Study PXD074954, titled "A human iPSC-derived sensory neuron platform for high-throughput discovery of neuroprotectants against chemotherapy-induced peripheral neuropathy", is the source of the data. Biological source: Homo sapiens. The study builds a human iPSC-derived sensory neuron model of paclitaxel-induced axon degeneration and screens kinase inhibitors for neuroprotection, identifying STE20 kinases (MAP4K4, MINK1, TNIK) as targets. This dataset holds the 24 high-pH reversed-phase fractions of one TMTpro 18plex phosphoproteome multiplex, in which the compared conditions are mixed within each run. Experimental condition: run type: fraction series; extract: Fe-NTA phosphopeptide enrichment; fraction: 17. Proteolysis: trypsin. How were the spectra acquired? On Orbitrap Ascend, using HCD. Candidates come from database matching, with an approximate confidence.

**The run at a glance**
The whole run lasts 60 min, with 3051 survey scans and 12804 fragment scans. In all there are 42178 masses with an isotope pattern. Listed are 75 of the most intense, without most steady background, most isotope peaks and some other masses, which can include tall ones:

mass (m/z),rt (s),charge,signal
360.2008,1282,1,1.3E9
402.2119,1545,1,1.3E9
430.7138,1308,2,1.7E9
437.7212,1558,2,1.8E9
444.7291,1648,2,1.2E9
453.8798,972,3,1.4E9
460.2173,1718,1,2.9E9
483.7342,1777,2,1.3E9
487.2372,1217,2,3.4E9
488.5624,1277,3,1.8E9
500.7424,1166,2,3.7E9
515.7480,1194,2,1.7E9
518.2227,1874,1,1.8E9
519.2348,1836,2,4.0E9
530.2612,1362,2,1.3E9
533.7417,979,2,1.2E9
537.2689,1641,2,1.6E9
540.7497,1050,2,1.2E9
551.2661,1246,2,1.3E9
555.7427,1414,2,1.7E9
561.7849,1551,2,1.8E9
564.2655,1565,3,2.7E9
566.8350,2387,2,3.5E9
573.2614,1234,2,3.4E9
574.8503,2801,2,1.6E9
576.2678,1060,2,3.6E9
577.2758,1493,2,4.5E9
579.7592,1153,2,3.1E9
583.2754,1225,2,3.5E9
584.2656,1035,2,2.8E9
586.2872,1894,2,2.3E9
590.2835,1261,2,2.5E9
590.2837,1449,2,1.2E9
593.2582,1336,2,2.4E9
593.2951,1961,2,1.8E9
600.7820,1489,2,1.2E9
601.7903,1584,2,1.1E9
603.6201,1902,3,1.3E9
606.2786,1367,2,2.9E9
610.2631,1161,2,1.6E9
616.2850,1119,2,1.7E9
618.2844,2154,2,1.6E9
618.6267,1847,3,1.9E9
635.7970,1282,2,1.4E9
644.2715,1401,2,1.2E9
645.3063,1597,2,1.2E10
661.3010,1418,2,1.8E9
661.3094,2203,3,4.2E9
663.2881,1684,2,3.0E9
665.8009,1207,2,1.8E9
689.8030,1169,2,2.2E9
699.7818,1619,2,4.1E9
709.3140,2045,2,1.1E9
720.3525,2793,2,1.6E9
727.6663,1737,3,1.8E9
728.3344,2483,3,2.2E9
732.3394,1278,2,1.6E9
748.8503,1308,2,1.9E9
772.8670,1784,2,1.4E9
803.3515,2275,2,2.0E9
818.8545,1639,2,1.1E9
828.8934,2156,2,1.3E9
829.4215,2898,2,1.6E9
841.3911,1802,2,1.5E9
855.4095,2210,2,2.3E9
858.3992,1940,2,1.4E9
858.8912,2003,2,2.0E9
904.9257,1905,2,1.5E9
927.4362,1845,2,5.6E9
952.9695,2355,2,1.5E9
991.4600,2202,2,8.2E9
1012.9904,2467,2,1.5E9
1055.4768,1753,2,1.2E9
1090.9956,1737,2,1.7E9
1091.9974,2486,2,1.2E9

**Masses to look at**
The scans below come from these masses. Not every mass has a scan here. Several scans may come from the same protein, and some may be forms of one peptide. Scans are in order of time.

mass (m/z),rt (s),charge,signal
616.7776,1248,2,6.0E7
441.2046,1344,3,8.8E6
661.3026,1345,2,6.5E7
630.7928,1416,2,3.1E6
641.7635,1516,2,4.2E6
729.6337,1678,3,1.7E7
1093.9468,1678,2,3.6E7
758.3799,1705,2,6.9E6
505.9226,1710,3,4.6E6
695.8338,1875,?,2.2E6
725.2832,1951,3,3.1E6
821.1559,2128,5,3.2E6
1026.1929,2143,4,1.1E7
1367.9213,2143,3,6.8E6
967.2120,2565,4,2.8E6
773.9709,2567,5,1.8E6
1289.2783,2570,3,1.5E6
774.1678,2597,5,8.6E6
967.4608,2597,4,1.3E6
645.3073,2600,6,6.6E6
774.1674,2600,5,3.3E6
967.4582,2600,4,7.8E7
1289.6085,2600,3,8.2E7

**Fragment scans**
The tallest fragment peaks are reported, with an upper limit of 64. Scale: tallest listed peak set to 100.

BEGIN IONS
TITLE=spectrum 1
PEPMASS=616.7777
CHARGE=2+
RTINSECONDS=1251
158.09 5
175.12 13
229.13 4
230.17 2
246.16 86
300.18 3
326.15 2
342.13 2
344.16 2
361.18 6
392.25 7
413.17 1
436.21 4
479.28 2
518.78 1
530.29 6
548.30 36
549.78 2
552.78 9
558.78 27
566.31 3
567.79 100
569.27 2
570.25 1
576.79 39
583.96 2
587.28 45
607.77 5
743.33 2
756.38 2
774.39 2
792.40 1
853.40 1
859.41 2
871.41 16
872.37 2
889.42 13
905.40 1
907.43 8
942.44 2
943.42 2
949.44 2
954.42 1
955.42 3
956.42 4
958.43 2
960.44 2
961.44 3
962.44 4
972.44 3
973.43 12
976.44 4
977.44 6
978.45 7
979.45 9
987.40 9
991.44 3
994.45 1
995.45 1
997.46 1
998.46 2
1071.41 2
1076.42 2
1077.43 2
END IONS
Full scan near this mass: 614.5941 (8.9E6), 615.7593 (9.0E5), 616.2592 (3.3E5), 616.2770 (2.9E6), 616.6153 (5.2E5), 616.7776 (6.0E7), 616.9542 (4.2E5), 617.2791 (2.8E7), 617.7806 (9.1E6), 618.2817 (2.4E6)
What each peak is: 175.12: y1, 246.16: y2, 361.18: y3, 587.28: y5, 392.25: b1, 479.28: b2, 743.33: b4, 872.37: b5, 987.40: b6, 158.09: y1-NH3, 229.13: y2-NH3, 344.16: y3-NH3, 569.27: y5-H2O, 570.25: y5-NH3, 548.30: b3-H3PO4, 774.39: b5-H3PO4, 889.42: b6-H3PO4, 567.79: prec-H3PO4^2, 607.77: prec-H2O^2, 342.13: internal PED, 413.17: internal PEDA
Peptide call: (+304.21)-SSS(+79.97)PEDAR 0.99

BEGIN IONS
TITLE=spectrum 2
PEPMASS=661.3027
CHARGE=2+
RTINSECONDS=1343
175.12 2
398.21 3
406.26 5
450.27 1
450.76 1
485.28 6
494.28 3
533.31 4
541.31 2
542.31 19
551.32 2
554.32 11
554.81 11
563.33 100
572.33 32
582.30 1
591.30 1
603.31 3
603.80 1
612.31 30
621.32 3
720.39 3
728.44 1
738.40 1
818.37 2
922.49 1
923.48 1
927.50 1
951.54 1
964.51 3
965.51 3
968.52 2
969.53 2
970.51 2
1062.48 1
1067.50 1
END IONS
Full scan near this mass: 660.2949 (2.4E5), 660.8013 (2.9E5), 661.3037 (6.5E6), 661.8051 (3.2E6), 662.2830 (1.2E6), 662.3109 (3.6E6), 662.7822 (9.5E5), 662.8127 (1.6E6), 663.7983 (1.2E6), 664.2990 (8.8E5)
What each peak is: 175.12: y1, 406.26: b1, 923.48: b5, 398.21: y4-H3PO4, 554.32: y5-H3PO4, 818.37: y7-H3PO4, 572.33: b3-H3PO4, 728.44: b4-H3PO4, 612.31: prec-H3PO4^2
Peptide call: (+304.21)-TPS(+79.97)RPGS(+79.97)R 0.90; or (+304.21)-T(+79.97)PSRPGS(+79.97)R 0.10

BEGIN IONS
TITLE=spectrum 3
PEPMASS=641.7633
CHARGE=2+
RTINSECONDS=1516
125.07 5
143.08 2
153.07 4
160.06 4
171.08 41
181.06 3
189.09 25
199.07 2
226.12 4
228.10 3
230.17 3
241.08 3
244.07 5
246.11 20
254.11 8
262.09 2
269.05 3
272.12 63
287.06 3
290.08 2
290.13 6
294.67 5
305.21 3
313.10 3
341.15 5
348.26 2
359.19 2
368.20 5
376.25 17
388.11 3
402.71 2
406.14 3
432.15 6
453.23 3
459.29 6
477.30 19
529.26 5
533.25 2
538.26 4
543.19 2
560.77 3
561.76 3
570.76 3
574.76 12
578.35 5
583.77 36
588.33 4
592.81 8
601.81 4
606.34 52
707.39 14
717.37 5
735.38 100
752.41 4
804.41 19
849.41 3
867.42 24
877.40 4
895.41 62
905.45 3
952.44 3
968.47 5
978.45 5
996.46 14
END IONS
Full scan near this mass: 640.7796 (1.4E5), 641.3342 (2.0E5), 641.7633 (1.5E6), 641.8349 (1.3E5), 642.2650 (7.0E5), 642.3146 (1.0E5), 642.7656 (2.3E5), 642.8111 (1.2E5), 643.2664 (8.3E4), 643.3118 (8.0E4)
What each peak is: 287.06: y2, 388.11: y3, 376.25: b1, 477.30: b2, 606.34: b3, 735.38: b4, 895.41: b5, 996.46: b6, 189.09: y2-H3PO4, 269.05: y2-H2O, 290.13: y3-H3PO4, 459.29: b2-H2O, 588.33: b3-H2O, 717.37: b4-H2O, 877.40: b5-H2O, 978.45: b6-H2O, 348.26: a1, 578.35: a3, 707.39: a4, 867.42: a5, 968.47: a6, 244.07: internal C(+57.02)T-H2O, 262.09: internal C(+57.02)T, 290.08: internal EC(+57.02), 305.21: intact tag
Peptide call: (+304.21)-ATEEC(+57.02)TS(+79.97)T 0.95; or (+304.21)-ATEEC(+57.02)TST(+79.97) 0.05

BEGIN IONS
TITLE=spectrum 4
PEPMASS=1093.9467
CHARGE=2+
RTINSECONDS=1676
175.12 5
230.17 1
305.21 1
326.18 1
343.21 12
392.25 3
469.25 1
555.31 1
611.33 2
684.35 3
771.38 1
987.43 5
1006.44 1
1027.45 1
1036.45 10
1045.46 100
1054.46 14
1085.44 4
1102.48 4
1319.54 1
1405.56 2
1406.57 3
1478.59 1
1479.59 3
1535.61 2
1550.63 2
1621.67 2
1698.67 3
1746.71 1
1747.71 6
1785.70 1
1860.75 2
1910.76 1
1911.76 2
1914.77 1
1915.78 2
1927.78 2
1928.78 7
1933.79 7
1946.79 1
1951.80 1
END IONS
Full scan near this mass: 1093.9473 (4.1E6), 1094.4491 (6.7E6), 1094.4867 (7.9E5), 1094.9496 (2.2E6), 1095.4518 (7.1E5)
What each peak is: 175.12: y1, 343.21: y3, 392.25: b1, 555.31: b2, 684.35: b3, 771.38: b4, 1102.48: b7, 1478.59: b10, 326.18: y3-NH3, 469.25: y5-H3PO4, 611.33: y7-H3PO4, 987.43: y10-H3PO4, 1405.56: y14-H3PO4, 1746.71: b14-H3PO4, 1085.44: prec-NH3^2, 305.21: intact tag
Peptide call: (+304.21)-SYESSEDC(+57.02)SEAAGS(+79.97)PAR 0.99

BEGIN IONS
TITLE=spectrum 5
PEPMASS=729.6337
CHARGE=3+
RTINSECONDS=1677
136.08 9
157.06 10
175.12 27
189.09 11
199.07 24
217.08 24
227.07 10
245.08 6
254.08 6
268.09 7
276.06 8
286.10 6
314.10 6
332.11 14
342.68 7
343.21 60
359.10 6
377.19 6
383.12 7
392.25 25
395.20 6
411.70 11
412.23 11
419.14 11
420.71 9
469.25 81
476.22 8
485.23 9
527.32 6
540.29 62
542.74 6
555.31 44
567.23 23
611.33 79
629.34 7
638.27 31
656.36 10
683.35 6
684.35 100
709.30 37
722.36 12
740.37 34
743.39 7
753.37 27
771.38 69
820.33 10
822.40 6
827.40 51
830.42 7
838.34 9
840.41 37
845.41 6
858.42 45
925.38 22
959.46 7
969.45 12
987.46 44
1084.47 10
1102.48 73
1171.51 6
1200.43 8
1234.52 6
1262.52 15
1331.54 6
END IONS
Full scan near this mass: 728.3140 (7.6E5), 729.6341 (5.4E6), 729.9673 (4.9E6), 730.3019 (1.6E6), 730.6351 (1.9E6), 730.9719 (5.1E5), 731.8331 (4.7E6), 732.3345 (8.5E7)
Same neutral mass as scan 4, in a different charge state and at about the same time. Shared peaks include scan 4's b1, b2, b3, b4, b7, y1 and y3.
What each peak is: 175.12: y1, 343.21: y3, 567.23: y5, 638.27: y6, 709.30: y7, 838.34: y8, 925.38: y9, 1200.43: y11, 392.25: b1, 555.31: b2, 684.35: b3, 771.38: b4, 858.42: b5, 987.46: b6, 1102.48: b7, 1262.52: b8, 412.23: y4-H3PO4, 469.25: y5-H3PO4, 540.29: y6-H3PO4, 611.33: y7-H3PO4, 740.37: y8-H3PO4, 820.33: y8-H2O, 827.40: y9-H3PO4, 753.37: b4-H2O, 840.41: b5-H2O, 969.45: b6-H2O, 1084.47: b7-H2O, 1331.54: b9-H2O, 527.32: a2, 656.36: a3, 743.39: a4, 830.42: a5, 959.46: a6, 1234.52: a8, 189.09: internal ES-CO, 199.07: internal ES-H2O, 217.08: internal ES, 227.07: internal ED-H2O, 245.08: internal ED, 276.06: internal DC(+57.02), 314.10: internal SED-H2O, 332.11: internal SED, 419.14: internal SSED, 136.08: immonium Y
Peptide call: (+304.21)-SYESSEDC(+57.02)SEAAGS(+79.97)PAR 0.99

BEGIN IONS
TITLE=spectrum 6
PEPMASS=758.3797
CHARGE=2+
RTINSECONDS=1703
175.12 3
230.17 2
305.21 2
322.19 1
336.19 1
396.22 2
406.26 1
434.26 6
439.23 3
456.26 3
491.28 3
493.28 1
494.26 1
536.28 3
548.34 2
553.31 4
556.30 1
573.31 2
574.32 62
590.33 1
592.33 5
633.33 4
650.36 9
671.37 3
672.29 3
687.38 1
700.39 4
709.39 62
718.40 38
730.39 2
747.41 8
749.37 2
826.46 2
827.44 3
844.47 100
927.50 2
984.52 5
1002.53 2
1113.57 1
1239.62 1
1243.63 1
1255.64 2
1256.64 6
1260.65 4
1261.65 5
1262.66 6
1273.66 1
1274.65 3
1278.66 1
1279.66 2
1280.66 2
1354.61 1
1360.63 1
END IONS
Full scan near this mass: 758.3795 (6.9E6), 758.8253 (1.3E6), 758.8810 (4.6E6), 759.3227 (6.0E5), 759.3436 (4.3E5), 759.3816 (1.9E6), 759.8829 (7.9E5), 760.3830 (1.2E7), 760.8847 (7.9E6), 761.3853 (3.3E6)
What each peak is: 175.12: y1, 456.26: y4, 553.31: y5, 650.36: y6, 747.41: y7, 844.47: y8, 434.26: b1, 491.28: b2, 672.29: b3, 439.23: y4-NH3, 536.28: y5-NH3, 633.33: y6-NH3, 730.39: y7-NH3, 826.46: y8-H2O, 827.44: y8-NH3, 927.50: y9-H3PO4, 984.52: y10-H3PO4, 574.32: b3-H3PO4, 671.37: b4-H3PO4, 406.26: a1, 709.39: prec-H3PO4^2, 749.37: prec-H2O^2, 305.21: intact tag
Peptide call: (+304.21)-EGT(+79.97)PPPPPPSR 0.99

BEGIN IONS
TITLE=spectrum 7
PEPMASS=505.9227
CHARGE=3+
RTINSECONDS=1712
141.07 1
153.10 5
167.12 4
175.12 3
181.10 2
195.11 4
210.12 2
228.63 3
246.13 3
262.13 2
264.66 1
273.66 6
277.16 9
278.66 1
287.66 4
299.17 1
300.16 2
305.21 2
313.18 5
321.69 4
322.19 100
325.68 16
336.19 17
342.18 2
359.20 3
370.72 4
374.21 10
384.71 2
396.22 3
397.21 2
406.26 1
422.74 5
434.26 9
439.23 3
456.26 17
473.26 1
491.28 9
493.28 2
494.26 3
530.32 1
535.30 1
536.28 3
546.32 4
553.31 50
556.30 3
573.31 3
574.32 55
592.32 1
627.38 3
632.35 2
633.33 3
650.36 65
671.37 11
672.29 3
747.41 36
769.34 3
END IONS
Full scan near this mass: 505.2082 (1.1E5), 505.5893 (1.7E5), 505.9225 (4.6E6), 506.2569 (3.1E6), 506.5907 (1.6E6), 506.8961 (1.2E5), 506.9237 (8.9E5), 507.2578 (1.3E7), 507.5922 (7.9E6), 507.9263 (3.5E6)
Same neutral mass as scan 6, in a different charge state and at about the same time. Recurring here: that scan's b1, b2, b3, y1, y4, y5, y6 and y7.
What each peak is: 175.12: y1, 359.20: y3, 456.26: y4, 228.63: y4^2, 553.31: y5, 277.16: y5^2, 650.36: y6, 325.68: y6^2, 747.41: y7, 374.21: y7^2, 422.74: y8^2, 434.26: b1, 491.28: b2, 672.29: b3, 769.34: b4, 342.18: y3-NH3, 439.23: y4-NH3, 535.30: y5-H2O, 536.28: y5-NH3, 632.35: y6-H2O, 633.33: y6-NH3, 574.32: b3-H3PO4, 671.37: b4-H3PO4, 406.26: a1, 473.26: prec-H3PO4^3, 167.12: internal PP-CO, 195.11: internal PP, 305.21: intact tag
Peptide call: (+304.21)-EGT(+79.97)PPPPPPSR 0.99

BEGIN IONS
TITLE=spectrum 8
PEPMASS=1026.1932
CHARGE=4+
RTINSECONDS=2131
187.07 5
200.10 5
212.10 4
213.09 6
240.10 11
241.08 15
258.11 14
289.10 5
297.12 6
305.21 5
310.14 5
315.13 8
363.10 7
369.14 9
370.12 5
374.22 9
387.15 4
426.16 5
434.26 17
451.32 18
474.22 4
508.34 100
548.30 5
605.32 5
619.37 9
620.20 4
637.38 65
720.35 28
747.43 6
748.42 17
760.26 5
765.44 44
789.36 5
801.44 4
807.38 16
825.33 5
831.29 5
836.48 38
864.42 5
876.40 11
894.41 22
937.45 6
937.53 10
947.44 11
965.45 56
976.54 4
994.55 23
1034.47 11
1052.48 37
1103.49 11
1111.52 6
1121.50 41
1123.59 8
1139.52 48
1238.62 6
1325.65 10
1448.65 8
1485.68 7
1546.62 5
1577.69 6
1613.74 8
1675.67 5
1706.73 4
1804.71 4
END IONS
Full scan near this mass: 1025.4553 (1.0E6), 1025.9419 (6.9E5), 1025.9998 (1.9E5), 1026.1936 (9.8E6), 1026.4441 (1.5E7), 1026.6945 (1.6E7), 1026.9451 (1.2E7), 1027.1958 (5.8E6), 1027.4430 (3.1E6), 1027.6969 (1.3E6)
What each peak is: 451.32: y1, 508.34: y2, 637.38: y3, 765.44: y4, 836.48: y5, 937.53: y6, 994.55: y7, 1123.59: y8, 1238.62: y9, 1325.65: y10, 1485.68: y11, 1613.74: y13, 434.26: b1, 548.30: b3, 605.32: b4, 720.35: b5, 807.38: b6, 894.41: b7, 965.45: b8, 1052.48: b9, 1139.52: b10, 1546.62: b13, 1675.67: b14, 1804.71: b15, 619.37: y3-H2O, 747.43: y4-H2O, 748.42: y4-NH3, 374.22: y4-H2O^2, 976.54: y7-H2O, 789.36: b6-H2O, 876.40: b7-H2O, 947.44: b8-H2O, 1034.47: b9-H2O, 1121.50: b10-H2O, 1448.65: b13-H3PO4, 1577.69: b14-H3PO4, 1706.73: b15-H3PO4, 937.45: a8, 1111.52: a10, 187.07: internal GE, 200.10: internal AQ, 240.10: internal EQ-H2O, 258.11: internal EQ, 289.10: internal GAC(+57.02), 297.12: internal EQG-H2O, 315.13: internal EQG, 363.10: internal C(+57.02)SD, 369.14: internal EEQ-H2O, 387.15: internal EEQ, 305.21: intact tag
Peptide call: (+304.21)-EGGGDSSASSPT(+79.97)EEEQEQGEIGAC(+57.02)SDEGTAQEGK(+304.21) 0.85; or (+304.21)-EGGGDSSASS(+79.97)PTEEEQEQGEIGAC(+57.02)SDEGTAQEGK(+304.21) 0.15

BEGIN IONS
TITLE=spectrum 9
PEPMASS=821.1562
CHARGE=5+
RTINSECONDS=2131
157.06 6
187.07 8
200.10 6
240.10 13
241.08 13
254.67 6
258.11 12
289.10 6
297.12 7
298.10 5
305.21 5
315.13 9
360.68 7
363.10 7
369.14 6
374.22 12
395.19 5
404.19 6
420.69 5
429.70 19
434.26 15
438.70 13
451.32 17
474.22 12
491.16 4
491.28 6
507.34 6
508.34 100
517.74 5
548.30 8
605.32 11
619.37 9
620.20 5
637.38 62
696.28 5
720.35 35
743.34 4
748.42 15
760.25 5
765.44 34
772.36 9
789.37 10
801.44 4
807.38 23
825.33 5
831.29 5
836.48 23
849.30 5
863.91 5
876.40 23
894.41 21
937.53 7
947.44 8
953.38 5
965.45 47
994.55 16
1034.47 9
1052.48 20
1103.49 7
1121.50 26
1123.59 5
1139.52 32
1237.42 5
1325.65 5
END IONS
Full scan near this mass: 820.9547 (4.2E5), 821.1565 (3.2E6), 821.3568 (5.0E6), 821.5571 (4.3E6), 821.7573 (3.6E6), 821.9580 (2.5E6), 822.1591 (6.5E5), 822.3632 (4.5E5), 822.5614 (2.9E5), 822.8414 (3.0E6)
Same neutral mass as scan 8, in a different charge state and at about the same time. The peaks in common include scan 8's y2, y3, y4, y5, y6, y7, y8 and y10.
What each peak is: 451.32: y1, 508.34: y2, 254.67: y2^2, 637.38: y3, 765.44: y4, 836.48: y5, 937.53: y6, 994.55: y7, 1123.59: y8, 1325.65: y10, 743.34: y11^2, 863.91: y14^2, 434.26: b1, 491.28: b2, 548.30: b3, 605.32: b4, 720.35: b5, 807.38: b6, 894.41: b7, 965.45: b8, 1052.48: b9, 1139.52: b10, 619.37: y3-H2O, 748.42: y4-NH3, 374.22: y4-H2O^2, 789.37: b6-H2O, 876.40: b7-H2O, 947.44: b8-H2O, 1034.47: b9-H2O, 1121.50: b10-H2O, 187.07: internal GE, 200.10: internal AQ, 240.10: internal EQ-H2O, 258.11: internal EQ, 289.10: internal GAC(+57.02), 297.12: internal EQG-H2O, 315.13: internal EQG, 363.10: internal C(+57.02)SD, 305.21: intact tag
Peptide call: (+304.21)-EGGGDSSASSPT(+79.97)EEEQEQGEIGAC(+57.02)SDEGTAQEGK(+304.21) 0.70; or (+304.21)-EGGGDSSASS(+79.97)PTEEEQEQGEIGAC(+57.02)SDEGTAQEGK(+304.21) 0.25

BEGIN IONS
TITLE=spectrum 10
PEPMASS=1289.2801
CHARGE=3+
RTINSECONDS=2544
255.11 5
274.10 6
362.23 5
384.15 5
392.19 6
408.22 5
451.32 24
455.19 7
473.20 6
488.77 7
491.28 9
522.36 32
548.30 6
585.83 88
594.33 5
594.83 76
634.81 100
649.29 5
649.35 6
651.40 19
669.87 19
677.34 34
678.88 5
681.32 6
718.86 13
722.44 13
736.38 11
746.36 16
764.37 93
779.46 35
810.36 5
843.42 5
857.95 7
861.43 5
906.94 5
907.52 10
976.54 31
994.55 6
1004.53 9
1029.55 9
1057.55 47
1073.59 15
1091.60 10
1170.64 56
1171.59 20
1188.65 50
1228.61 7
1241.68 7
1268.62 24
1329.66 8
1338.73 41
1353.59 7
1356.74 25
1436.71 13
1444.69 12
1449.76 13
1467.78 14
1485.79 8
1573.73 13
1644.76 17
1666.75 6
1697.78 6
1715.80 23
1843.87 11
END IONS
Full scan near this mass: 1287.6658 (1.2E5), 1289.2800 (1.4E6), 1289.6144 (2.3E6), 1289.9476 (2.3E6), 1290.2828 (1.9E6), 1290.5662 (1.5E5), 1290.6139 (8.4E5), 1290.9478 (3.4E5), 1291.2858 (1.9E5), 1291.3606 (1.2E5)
What each peak is: 451.32: y1, 522.36: y2, 651.40: y3, 722.44: y4, 779.46: y5, 907.52: y6, 1268.62: y9, 634.81: y9^2, 1436.71: y11, 718.86: y11^2, 362.23: b1, 491.28: b2, 548.30: b3, 677.34: b4, 764.37: b5, 861.43: b6, 1057.55: b8, 1171.59: b9, 1228.61: b10, 1329.66: b11, 1444.69: b12, 1573.73: b13, 1644.76: b14, 1715.80: b15, 1843.87: b17, 976.54: y7-H3PO4, 488.77: y7-H3PO4^2, 1073.59: y8-H3PO4, 1170.64: y9-H3PO4, 585.83: y9-H3PO4^2, 1241.68: y10-H3PO4, 1338.73: y11-H3PO4, 669.87: y11-H3PO4^2, 1467.78: y12-H3PO4, 746.36: b5-H2O, 843.42: b6-H2O, 1697.78: b15-H2O, 649.35: a4, 736.38: a5, 1029.55: a8, 274.10: internal GES, 408.22: internal PPVN
Peptide call: (+304.21)-GEGESPPVNGTDEAAGATGDAIEPAPPS(+79.97)QGAEAK(+304.21) 0.98

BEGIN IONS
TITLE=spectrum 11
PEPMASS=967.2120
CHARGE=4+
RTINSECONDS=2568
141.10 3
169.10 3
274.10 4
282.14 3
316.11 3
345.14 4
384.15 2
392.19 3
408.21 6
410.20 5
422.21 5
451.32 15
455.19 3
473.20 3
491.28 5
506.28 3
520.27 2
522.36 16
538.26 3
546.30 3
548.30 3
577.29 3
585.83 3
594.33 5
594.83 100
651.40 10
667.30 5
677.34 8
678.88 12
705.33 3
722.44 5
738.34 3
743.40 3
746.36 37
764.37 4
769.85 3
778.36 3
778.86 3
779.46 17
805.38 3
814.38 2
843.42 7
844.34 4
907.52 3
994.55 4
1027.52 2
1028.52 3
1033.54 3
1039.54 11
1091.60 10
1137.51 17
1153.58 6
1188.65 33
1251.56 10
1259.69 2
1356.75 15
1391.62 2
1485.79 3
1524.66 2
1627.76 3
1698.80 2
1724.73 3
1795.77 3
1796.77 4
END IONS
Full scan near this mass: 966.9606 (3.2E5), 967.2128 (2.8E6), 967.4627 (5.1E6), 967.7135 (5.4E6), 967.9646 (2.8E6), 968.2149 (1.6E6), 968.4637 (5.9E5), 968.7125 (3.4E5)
Same neutral mass as scan 10, in a different charge state and at about the same time. A modification may sit on another residue here, which would move the fragments between the two sites. Recurring here: that scan's b3, b4, y1, y2, y3, y4, y5 and y6.
What each peak is: 451.32: y1, 522.36: y2, 651.40: y3, 722.44: y4, 779.46: y5, 907.52: y6, 994.55: y7, 1091.60: y8, 546.30: y8^2, 1188.65: y9, 594.83: y9^2, 1259.69: y10, 1356.75: y11, 678.88: y11^2, 1485.79: y12, 743.40: y12^2, 491.28: b2, 548.30: b3, 677.34: b4, 844.34: b5, 1137.51: b8, 1251.56: b9, 1524.66: b12, 1724.73: b14, 1795.77: b15, 585.83: y9-H2O^2, 1027.52: y19-NH3^2, 746.36: b5-H3PO4, 843.42: b6-H3PO4, 1039.54: b8-H3PO4, 1153.58: b9-H3PO4, 1391.62: b11-H2O, 141.10: internal PA-CO, 169.10: internal PA, 274.10: internal GTD, 282.14: internal PPS, 316.11: internal EGE, 345.14: internal ATGD, 410.20: internal PPSQ, 538.26: internal PPSQGA, 1796.77: b15+i
Peptide call: (+304.21)-GEGES(+79.97)PPVNGTDEAAGATGDAIEPAPPSQGAEAK(+304.21) 0.99

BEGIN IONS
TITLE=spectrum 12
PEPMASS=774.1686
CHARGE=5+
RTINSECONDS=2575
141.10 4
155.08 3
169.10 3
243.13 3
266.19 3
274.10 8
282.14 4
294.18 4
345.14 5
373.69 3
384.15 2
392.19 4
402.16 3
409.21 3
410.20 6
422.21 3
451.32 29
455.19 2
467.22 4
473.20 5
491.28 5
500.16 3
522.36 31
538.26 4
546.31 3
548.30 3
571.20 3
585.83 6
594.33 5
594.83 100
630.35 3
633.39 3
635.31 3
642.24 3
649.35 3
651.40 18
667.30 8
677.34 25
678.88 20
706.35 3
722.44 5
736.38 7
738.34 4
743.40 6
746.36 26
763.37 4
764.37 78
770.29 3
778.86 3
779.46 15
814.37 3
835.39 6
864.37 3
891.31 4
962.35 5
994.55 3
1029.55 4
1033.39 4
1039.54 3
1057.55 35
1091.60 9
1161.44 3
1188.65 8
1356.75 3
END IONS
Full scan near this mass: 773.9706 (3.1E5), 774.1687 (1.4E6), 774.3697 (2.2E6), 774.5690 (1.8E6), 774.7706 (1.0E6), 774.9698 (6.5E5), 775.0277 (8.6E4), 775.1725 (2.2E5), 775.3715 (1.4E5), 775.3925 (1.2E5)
Against scan 11, this peptide measures about 0.99 Da heavier. Recurring here: scan 11's y7, y8, y8^2, y9, y9^2, y11, y11^2 and y12^2.
What each peak is: 451.32: y1, 522.36: y2, 651.40: y3, 722.44: y4, 779.46: y5, 994.55: y7, 1091.60: y8, 546.31: y8^2, 1188.65: y9, 594.83: y9^2, 630.35: y10^2, 1356.75: y11, 678.88: y11^2, 743.40: y12^2, 491.28: b2, 548.30: b3, 677.34: b4, 764.37: b5, 1057.55: b8, 633.39: y3-H2O, 585.83: y9-H2O^2, 746.36: b5-H2O, 1039.54: b8-H2O, 649.35: a4, 736.38: a5, 1029.55: a8, 141.10: internal PA-CO, 169.10: internal PA, 243.13: internal IE, 274.10: internal GES, 282.14: internal SPP, 294.18: internal PPV, 345.14: internal ATGD, 409.21: internal PPVN(+0.98), 410.20: internal PPSQ, 467.22: internal PPSQG, 538.26: internal PPSQGA
Peptide call: (+304.21)-GEGESPPVN(+0.98)GT(+79.97)DEAAGATGDAIEPAPPSQGAEAK(+304.21) 0.90

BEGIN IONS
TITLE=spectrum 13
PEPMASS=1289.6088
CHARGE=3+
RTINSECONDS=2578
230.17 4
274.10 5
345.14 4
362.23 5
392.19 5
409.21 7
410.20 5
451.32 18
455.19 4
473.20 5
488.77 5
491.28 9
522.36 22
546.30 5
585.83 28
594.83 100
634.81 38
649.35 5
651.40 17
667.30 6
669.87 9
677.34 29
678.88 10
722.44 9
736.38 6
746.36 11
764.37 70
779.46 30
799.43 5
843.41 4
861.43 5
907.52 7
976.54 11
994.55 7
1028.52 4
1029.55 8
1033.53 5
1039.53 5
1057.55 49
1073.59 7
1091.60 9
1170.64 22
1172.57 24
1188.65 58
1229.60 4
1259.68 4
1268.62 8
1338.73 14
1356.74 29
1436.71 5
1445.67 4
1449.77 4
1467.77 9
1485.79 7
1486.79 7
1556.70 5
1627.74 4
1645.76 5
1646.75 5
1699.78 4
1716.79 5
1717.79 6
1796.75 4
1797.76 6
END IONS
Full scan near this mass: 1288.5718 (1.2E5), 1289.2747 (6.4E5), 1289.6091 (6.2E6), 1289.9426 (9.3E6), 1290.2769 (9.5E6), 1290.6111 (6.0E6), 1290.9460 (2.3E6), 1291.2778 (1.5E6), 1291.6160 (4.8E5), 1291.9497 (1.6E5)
Same neutral mass as scan 12, at another charge and at about the same time. The peaks in common include scan 12's y5, y7, y8, y8^2, y9, y9^2, y11 and y11^2.
What each peak is: 451.32: y1, 522.36: y2, 651.40: y3, 722.44: y4, 779.46: y5, 907.52: y6, 994.55: y7, 1091.60: y8, 546.30: y8^2, 1188.65: y9, 594.83: y9^2, 1259.68: y10, 1356.74: y11, 678.88: y11^2, 1485.79: y12, 362.23: b1, 491.28: b2, 677.34: b4, 764.37: b5, 861.43: b6, 1057.55: b8, 1172.57: b9, 1229.60: b10, 1796.75: b15, 976.54: y7-H2O, 488.77: y7-H2O^2, 1073.59: y8-H2O, 1170.64: y9-H2O, 585.83: y9-H2O^2, 1338.73: y11-H2O, 669.87: y11-H2O^2, 1467.77: y12-H2O, 746.36: b5-H2O, 843.41: b6-H2O, 1039.53: b8-H2O, 1556.70: b13-H3PO4, 1627.74: b14-H3PO4, 649.35: a4, 736.38: a5, 1029.55: a8, 274.10: internal GES, 345.14: internal ATGD, 409.21: internal PPVN(+0.98), 410.20: internal PPSQ, 1486.79: y12+i, 1797.76: b15+i
Peptide call: (+304.21)-GEGESPPVN(+0.98)GT(+79.97)DEAAGATGDAIEPAPPSQGAEAK(+304.21) 0.90

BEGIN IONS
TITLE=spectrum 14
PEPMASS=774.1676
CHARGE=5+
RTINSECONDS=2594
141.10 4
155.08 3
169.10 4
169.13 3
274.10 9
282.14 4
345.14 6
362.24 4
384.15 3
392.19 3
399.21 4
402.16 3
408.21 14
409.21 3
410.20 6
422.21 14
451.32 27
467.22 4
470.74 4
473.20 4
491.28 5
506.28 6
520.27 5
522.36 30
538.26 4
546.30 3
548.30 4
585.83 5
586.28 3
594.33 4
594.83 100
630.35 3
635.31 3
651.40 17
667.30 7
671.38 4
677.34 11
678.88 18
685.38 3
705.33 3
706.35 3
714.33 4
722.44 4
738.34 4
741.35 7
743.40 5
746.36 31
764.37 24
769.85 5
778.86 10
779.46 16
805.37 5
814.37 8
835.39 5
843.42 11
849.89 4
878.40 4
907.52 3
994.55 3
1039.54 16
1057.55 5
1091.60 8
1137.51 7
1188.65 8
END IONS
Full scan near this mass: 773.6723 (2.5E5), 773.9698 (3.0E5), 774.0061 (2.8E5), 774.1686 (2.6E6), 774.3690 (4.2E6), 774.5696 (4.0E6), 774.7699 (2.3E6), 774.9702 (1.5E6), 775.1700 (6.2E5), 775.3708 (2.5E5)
The same neutral mass as scan 13, at another charge and at about the same time. The peaks in common include that scan's y5, y6, y7, y8, y8^2, y9, y9^2 and y11^2.
What each peak is: 451.32: y1, 522.36: y2, 651.40: y3, 722.44: y4, 779.46: y5, 907.52: y6, 994.55: y7, 1091.60: y8, 546.30: y8^2, 1188.65: y9, 594.83: y9^2, 630.35: y10^2, 678.88: y11^2, 743.40: y12^2, 362.24: b1, 491.28: b2, 548.30: b3, 677.34: b4, 764.37: b5, 1057.55: b8, 585.83: y9-H2O^2, 746.36: b5-H2O, 843.42: b6-H2O, 1039.54: b8-H2O, 141.10: internal PA-CO, 169.10: internal PA, 274.10: internal GES, 282.14: internal SPP, 345.14: internal ATGD, 409.21: internal PPVN(+0.98), 410.20: internal PPSQ, 467.22: internal PPSQG, 538.26: internal PPSQGA
Peptide call: (+304.21)-GEGESPPVN(+0.98)GT(+79.97)DEAAGATGDAIEPAPPSQGAEAK(+304.21) 0.90

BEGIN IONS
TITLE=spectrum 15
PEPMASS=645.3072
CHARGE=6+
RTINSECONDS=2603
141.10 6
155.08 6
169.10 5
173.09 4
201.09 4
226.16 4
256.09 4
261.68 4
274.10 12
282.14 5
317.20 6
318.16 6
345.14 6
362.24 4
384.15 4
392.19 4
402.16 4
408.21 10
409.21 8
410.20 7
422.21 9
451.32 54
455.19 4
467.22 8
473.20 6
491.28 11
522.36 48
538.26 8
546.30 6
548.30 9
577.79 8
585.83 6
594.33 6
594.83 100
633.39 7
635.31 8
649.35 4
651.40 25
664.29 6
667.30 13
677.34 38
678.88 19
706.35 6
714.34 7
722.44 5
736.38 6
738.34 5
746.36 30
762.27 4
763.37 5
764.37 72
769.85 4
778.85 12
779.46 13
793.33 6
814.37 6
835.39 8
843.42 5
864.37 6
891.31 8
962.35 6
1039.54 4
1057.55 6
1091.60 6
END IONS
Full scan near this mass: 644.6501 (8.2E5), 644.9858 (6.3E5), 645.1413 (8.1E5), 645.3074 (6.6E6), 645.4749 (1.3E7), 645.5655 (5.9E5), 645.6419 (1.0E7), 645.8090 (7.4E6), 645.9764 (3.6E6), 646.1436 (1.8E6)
Same neutral mass as scan 14, in a different charge state and at about the same time. Shared peaks include scan 14's y2, y3, y4, y5, y8, y8^2, y9^2 and y11^2.
What each peak is: 451.32: y1, 226.16: y1^2, 522.36: y2, 261.68: y2^2, 651.40: y3, 722.44: y4, 779.46: y5, 1091.60: y8, 546.30: y8^2, 594.83: y9^2, 678.88: y11^2, 362.24: b1, 491.28: b2, 548.30: b3, 677.34: b4, 764.37: b5, 1057.55: b8, 633.39: y3-H2O, 317.20: y3-H2O^2, 585.83: y9-H2O^2, 746.36: b5-H2O, 843.42: b6-H2O, 1039.54: b8-H2O, 649.35: a4, 736.38: a5, 141.10: internal PA-CO, 155.08: internal AT-H2O, 169.10: internal PA, 173.09: internal AT, 201.09: internal EA, 256.09: internal GES-H2O, 274.10: internal GES, 282.14: internal SPP, 345.14: internal ATGD, 409.21: internal PPVN(+0.98), 410.20: internal PPSQ, 467.22: internal PPSQG, 538.26: internal PPSQGA
Peptide call: (+304.21)-GEGESPPVN(+0.98)GT(+79.97)DEAAGATGDAIEPAPPSQGAEAK(+304.21) 0.90

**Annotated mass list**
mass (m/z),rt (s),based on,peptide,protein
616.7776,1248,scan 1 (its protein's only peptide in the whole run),(+304.21)-SSS(+79.97)PEDAR,ATG4D (rests on one peptide)
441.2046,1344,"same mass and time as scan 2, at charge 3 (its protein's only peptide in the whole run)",(+304.21)-TPS(+79.97)RPGS(+79.97)R (site uncertain),DST (rests on one peptide)
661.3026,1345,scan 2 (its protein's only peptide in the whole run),(+304.21)-TPS(+79.97)RPGS(+79.97)R (site uncertain),DST (rests on one peptide)
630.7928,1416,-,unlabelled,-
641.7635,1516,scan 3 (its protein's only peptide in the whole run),(+304.21)-ATEEC(+57.02)TS(+79.97)T (site uncertain),MRPL39 (rests on one peptide)
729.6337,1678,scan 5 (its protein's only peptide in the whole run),(+304.21)-SYESSEDC(+57.02)SEAAGS(+79.97)PAR,ALKBH5 (rests on one peptide)
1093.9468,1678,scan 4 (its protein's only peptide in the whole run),(+304.21)-SYESSEDC(+57.02)SEAAGS(+79.97)PAR,ALKBH5 (rests on one peptide)
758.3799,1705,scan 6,(+304.21)-EGT(+79.97)PPPPPPSR,NCOR2
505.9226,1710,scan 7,(+304.21)-EGT(+79.97)PPPPPPSR,NCOR2
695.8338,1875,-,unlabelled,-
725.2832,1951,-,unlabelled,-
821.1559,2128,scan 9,(+304.21)-EGGGDSSASSPT(+79.97)EEEQEQGEIGAC(+57.02)SDEGTAQEGK(+304.21) (site uncertain),MARCKSL1
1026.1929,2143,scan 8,(+304.21)-EGGGDSSASSPT(+79.97)EEEQEQGEIGAC(+57.02)SDEGTAQEGK(+304.21) (site uncertain),MARCKSL1
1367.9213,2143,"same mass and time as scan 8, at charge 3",(+304.21)-EGGGDSSASSPT(+79.97)EEEQEQGEIGAC(+57.02)SDEGTAQEGK(+304.21) (site uncertain),MARCKSL1
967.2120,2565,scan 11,(+304.21)-GEGES(+79.97)PPVNGTDEAAGATGDAIEPAPPSQGAEAK(+304.21),MARCKSL1
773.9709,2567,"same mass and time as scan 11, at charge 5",(+304.21)-GEGES(+79.97)PPVNGTDEAAGATGDAIEPAPPSQGAEAK(+304.21),MARCKSL1
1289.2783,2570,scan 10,(+304.21)-GEGESPPVNGTDEAAGATGDAIEPAPPS(+79.97)QGAEAK(+304.21),MARCKSL1
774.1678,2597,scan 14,(+304.21)-GEGESPPVN(+0.98)GT(+79.97)DEAAGATGDAIEPAPPSQGAEAK(+304.21),MARCKSL1
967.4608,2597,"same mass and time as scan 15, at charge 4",(+304.21)-GEGESPPVN(+0.98)GT(+79.97)DEAAGATGDAIEPAPPSQGAEAK(+304.21),MARCKSL1
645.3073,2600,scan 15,(+304.21)-GEGESPPVN(+0.98)GT(+79.97)DEAAGATGDAIEPAPPSQGAEAK(+304.21),MARCKSL1
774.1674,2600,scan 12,(+304.21)-GEGESPPVN(+0.98)GT(+79.97)DEAAGATGDAIEPAPPSQGAEAK(+304.21),MARCKSL1
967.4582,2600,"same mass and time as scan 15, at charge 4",(+304.21)-GEGESPPVN(+0.98)GT(+79.97)DEAAGATGDAIEPAPPSQGAEAK(+304.21),MARCKSL1
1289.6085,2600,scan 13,(+304.21)-GEGESPPVN(+0.98)GT(+79.97)DEAAGATGDAIEPAPPSQGAEAK(+304.21),MARCKSL1

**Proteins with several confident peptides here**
- Scans 8, 9, 10, 11, 12, 13, 14 and 15: 2 peptides of MARCKS-related protein (MARCKSL1, P49006). These scans cover residues 44-77 and 111-144 of its 195 residues.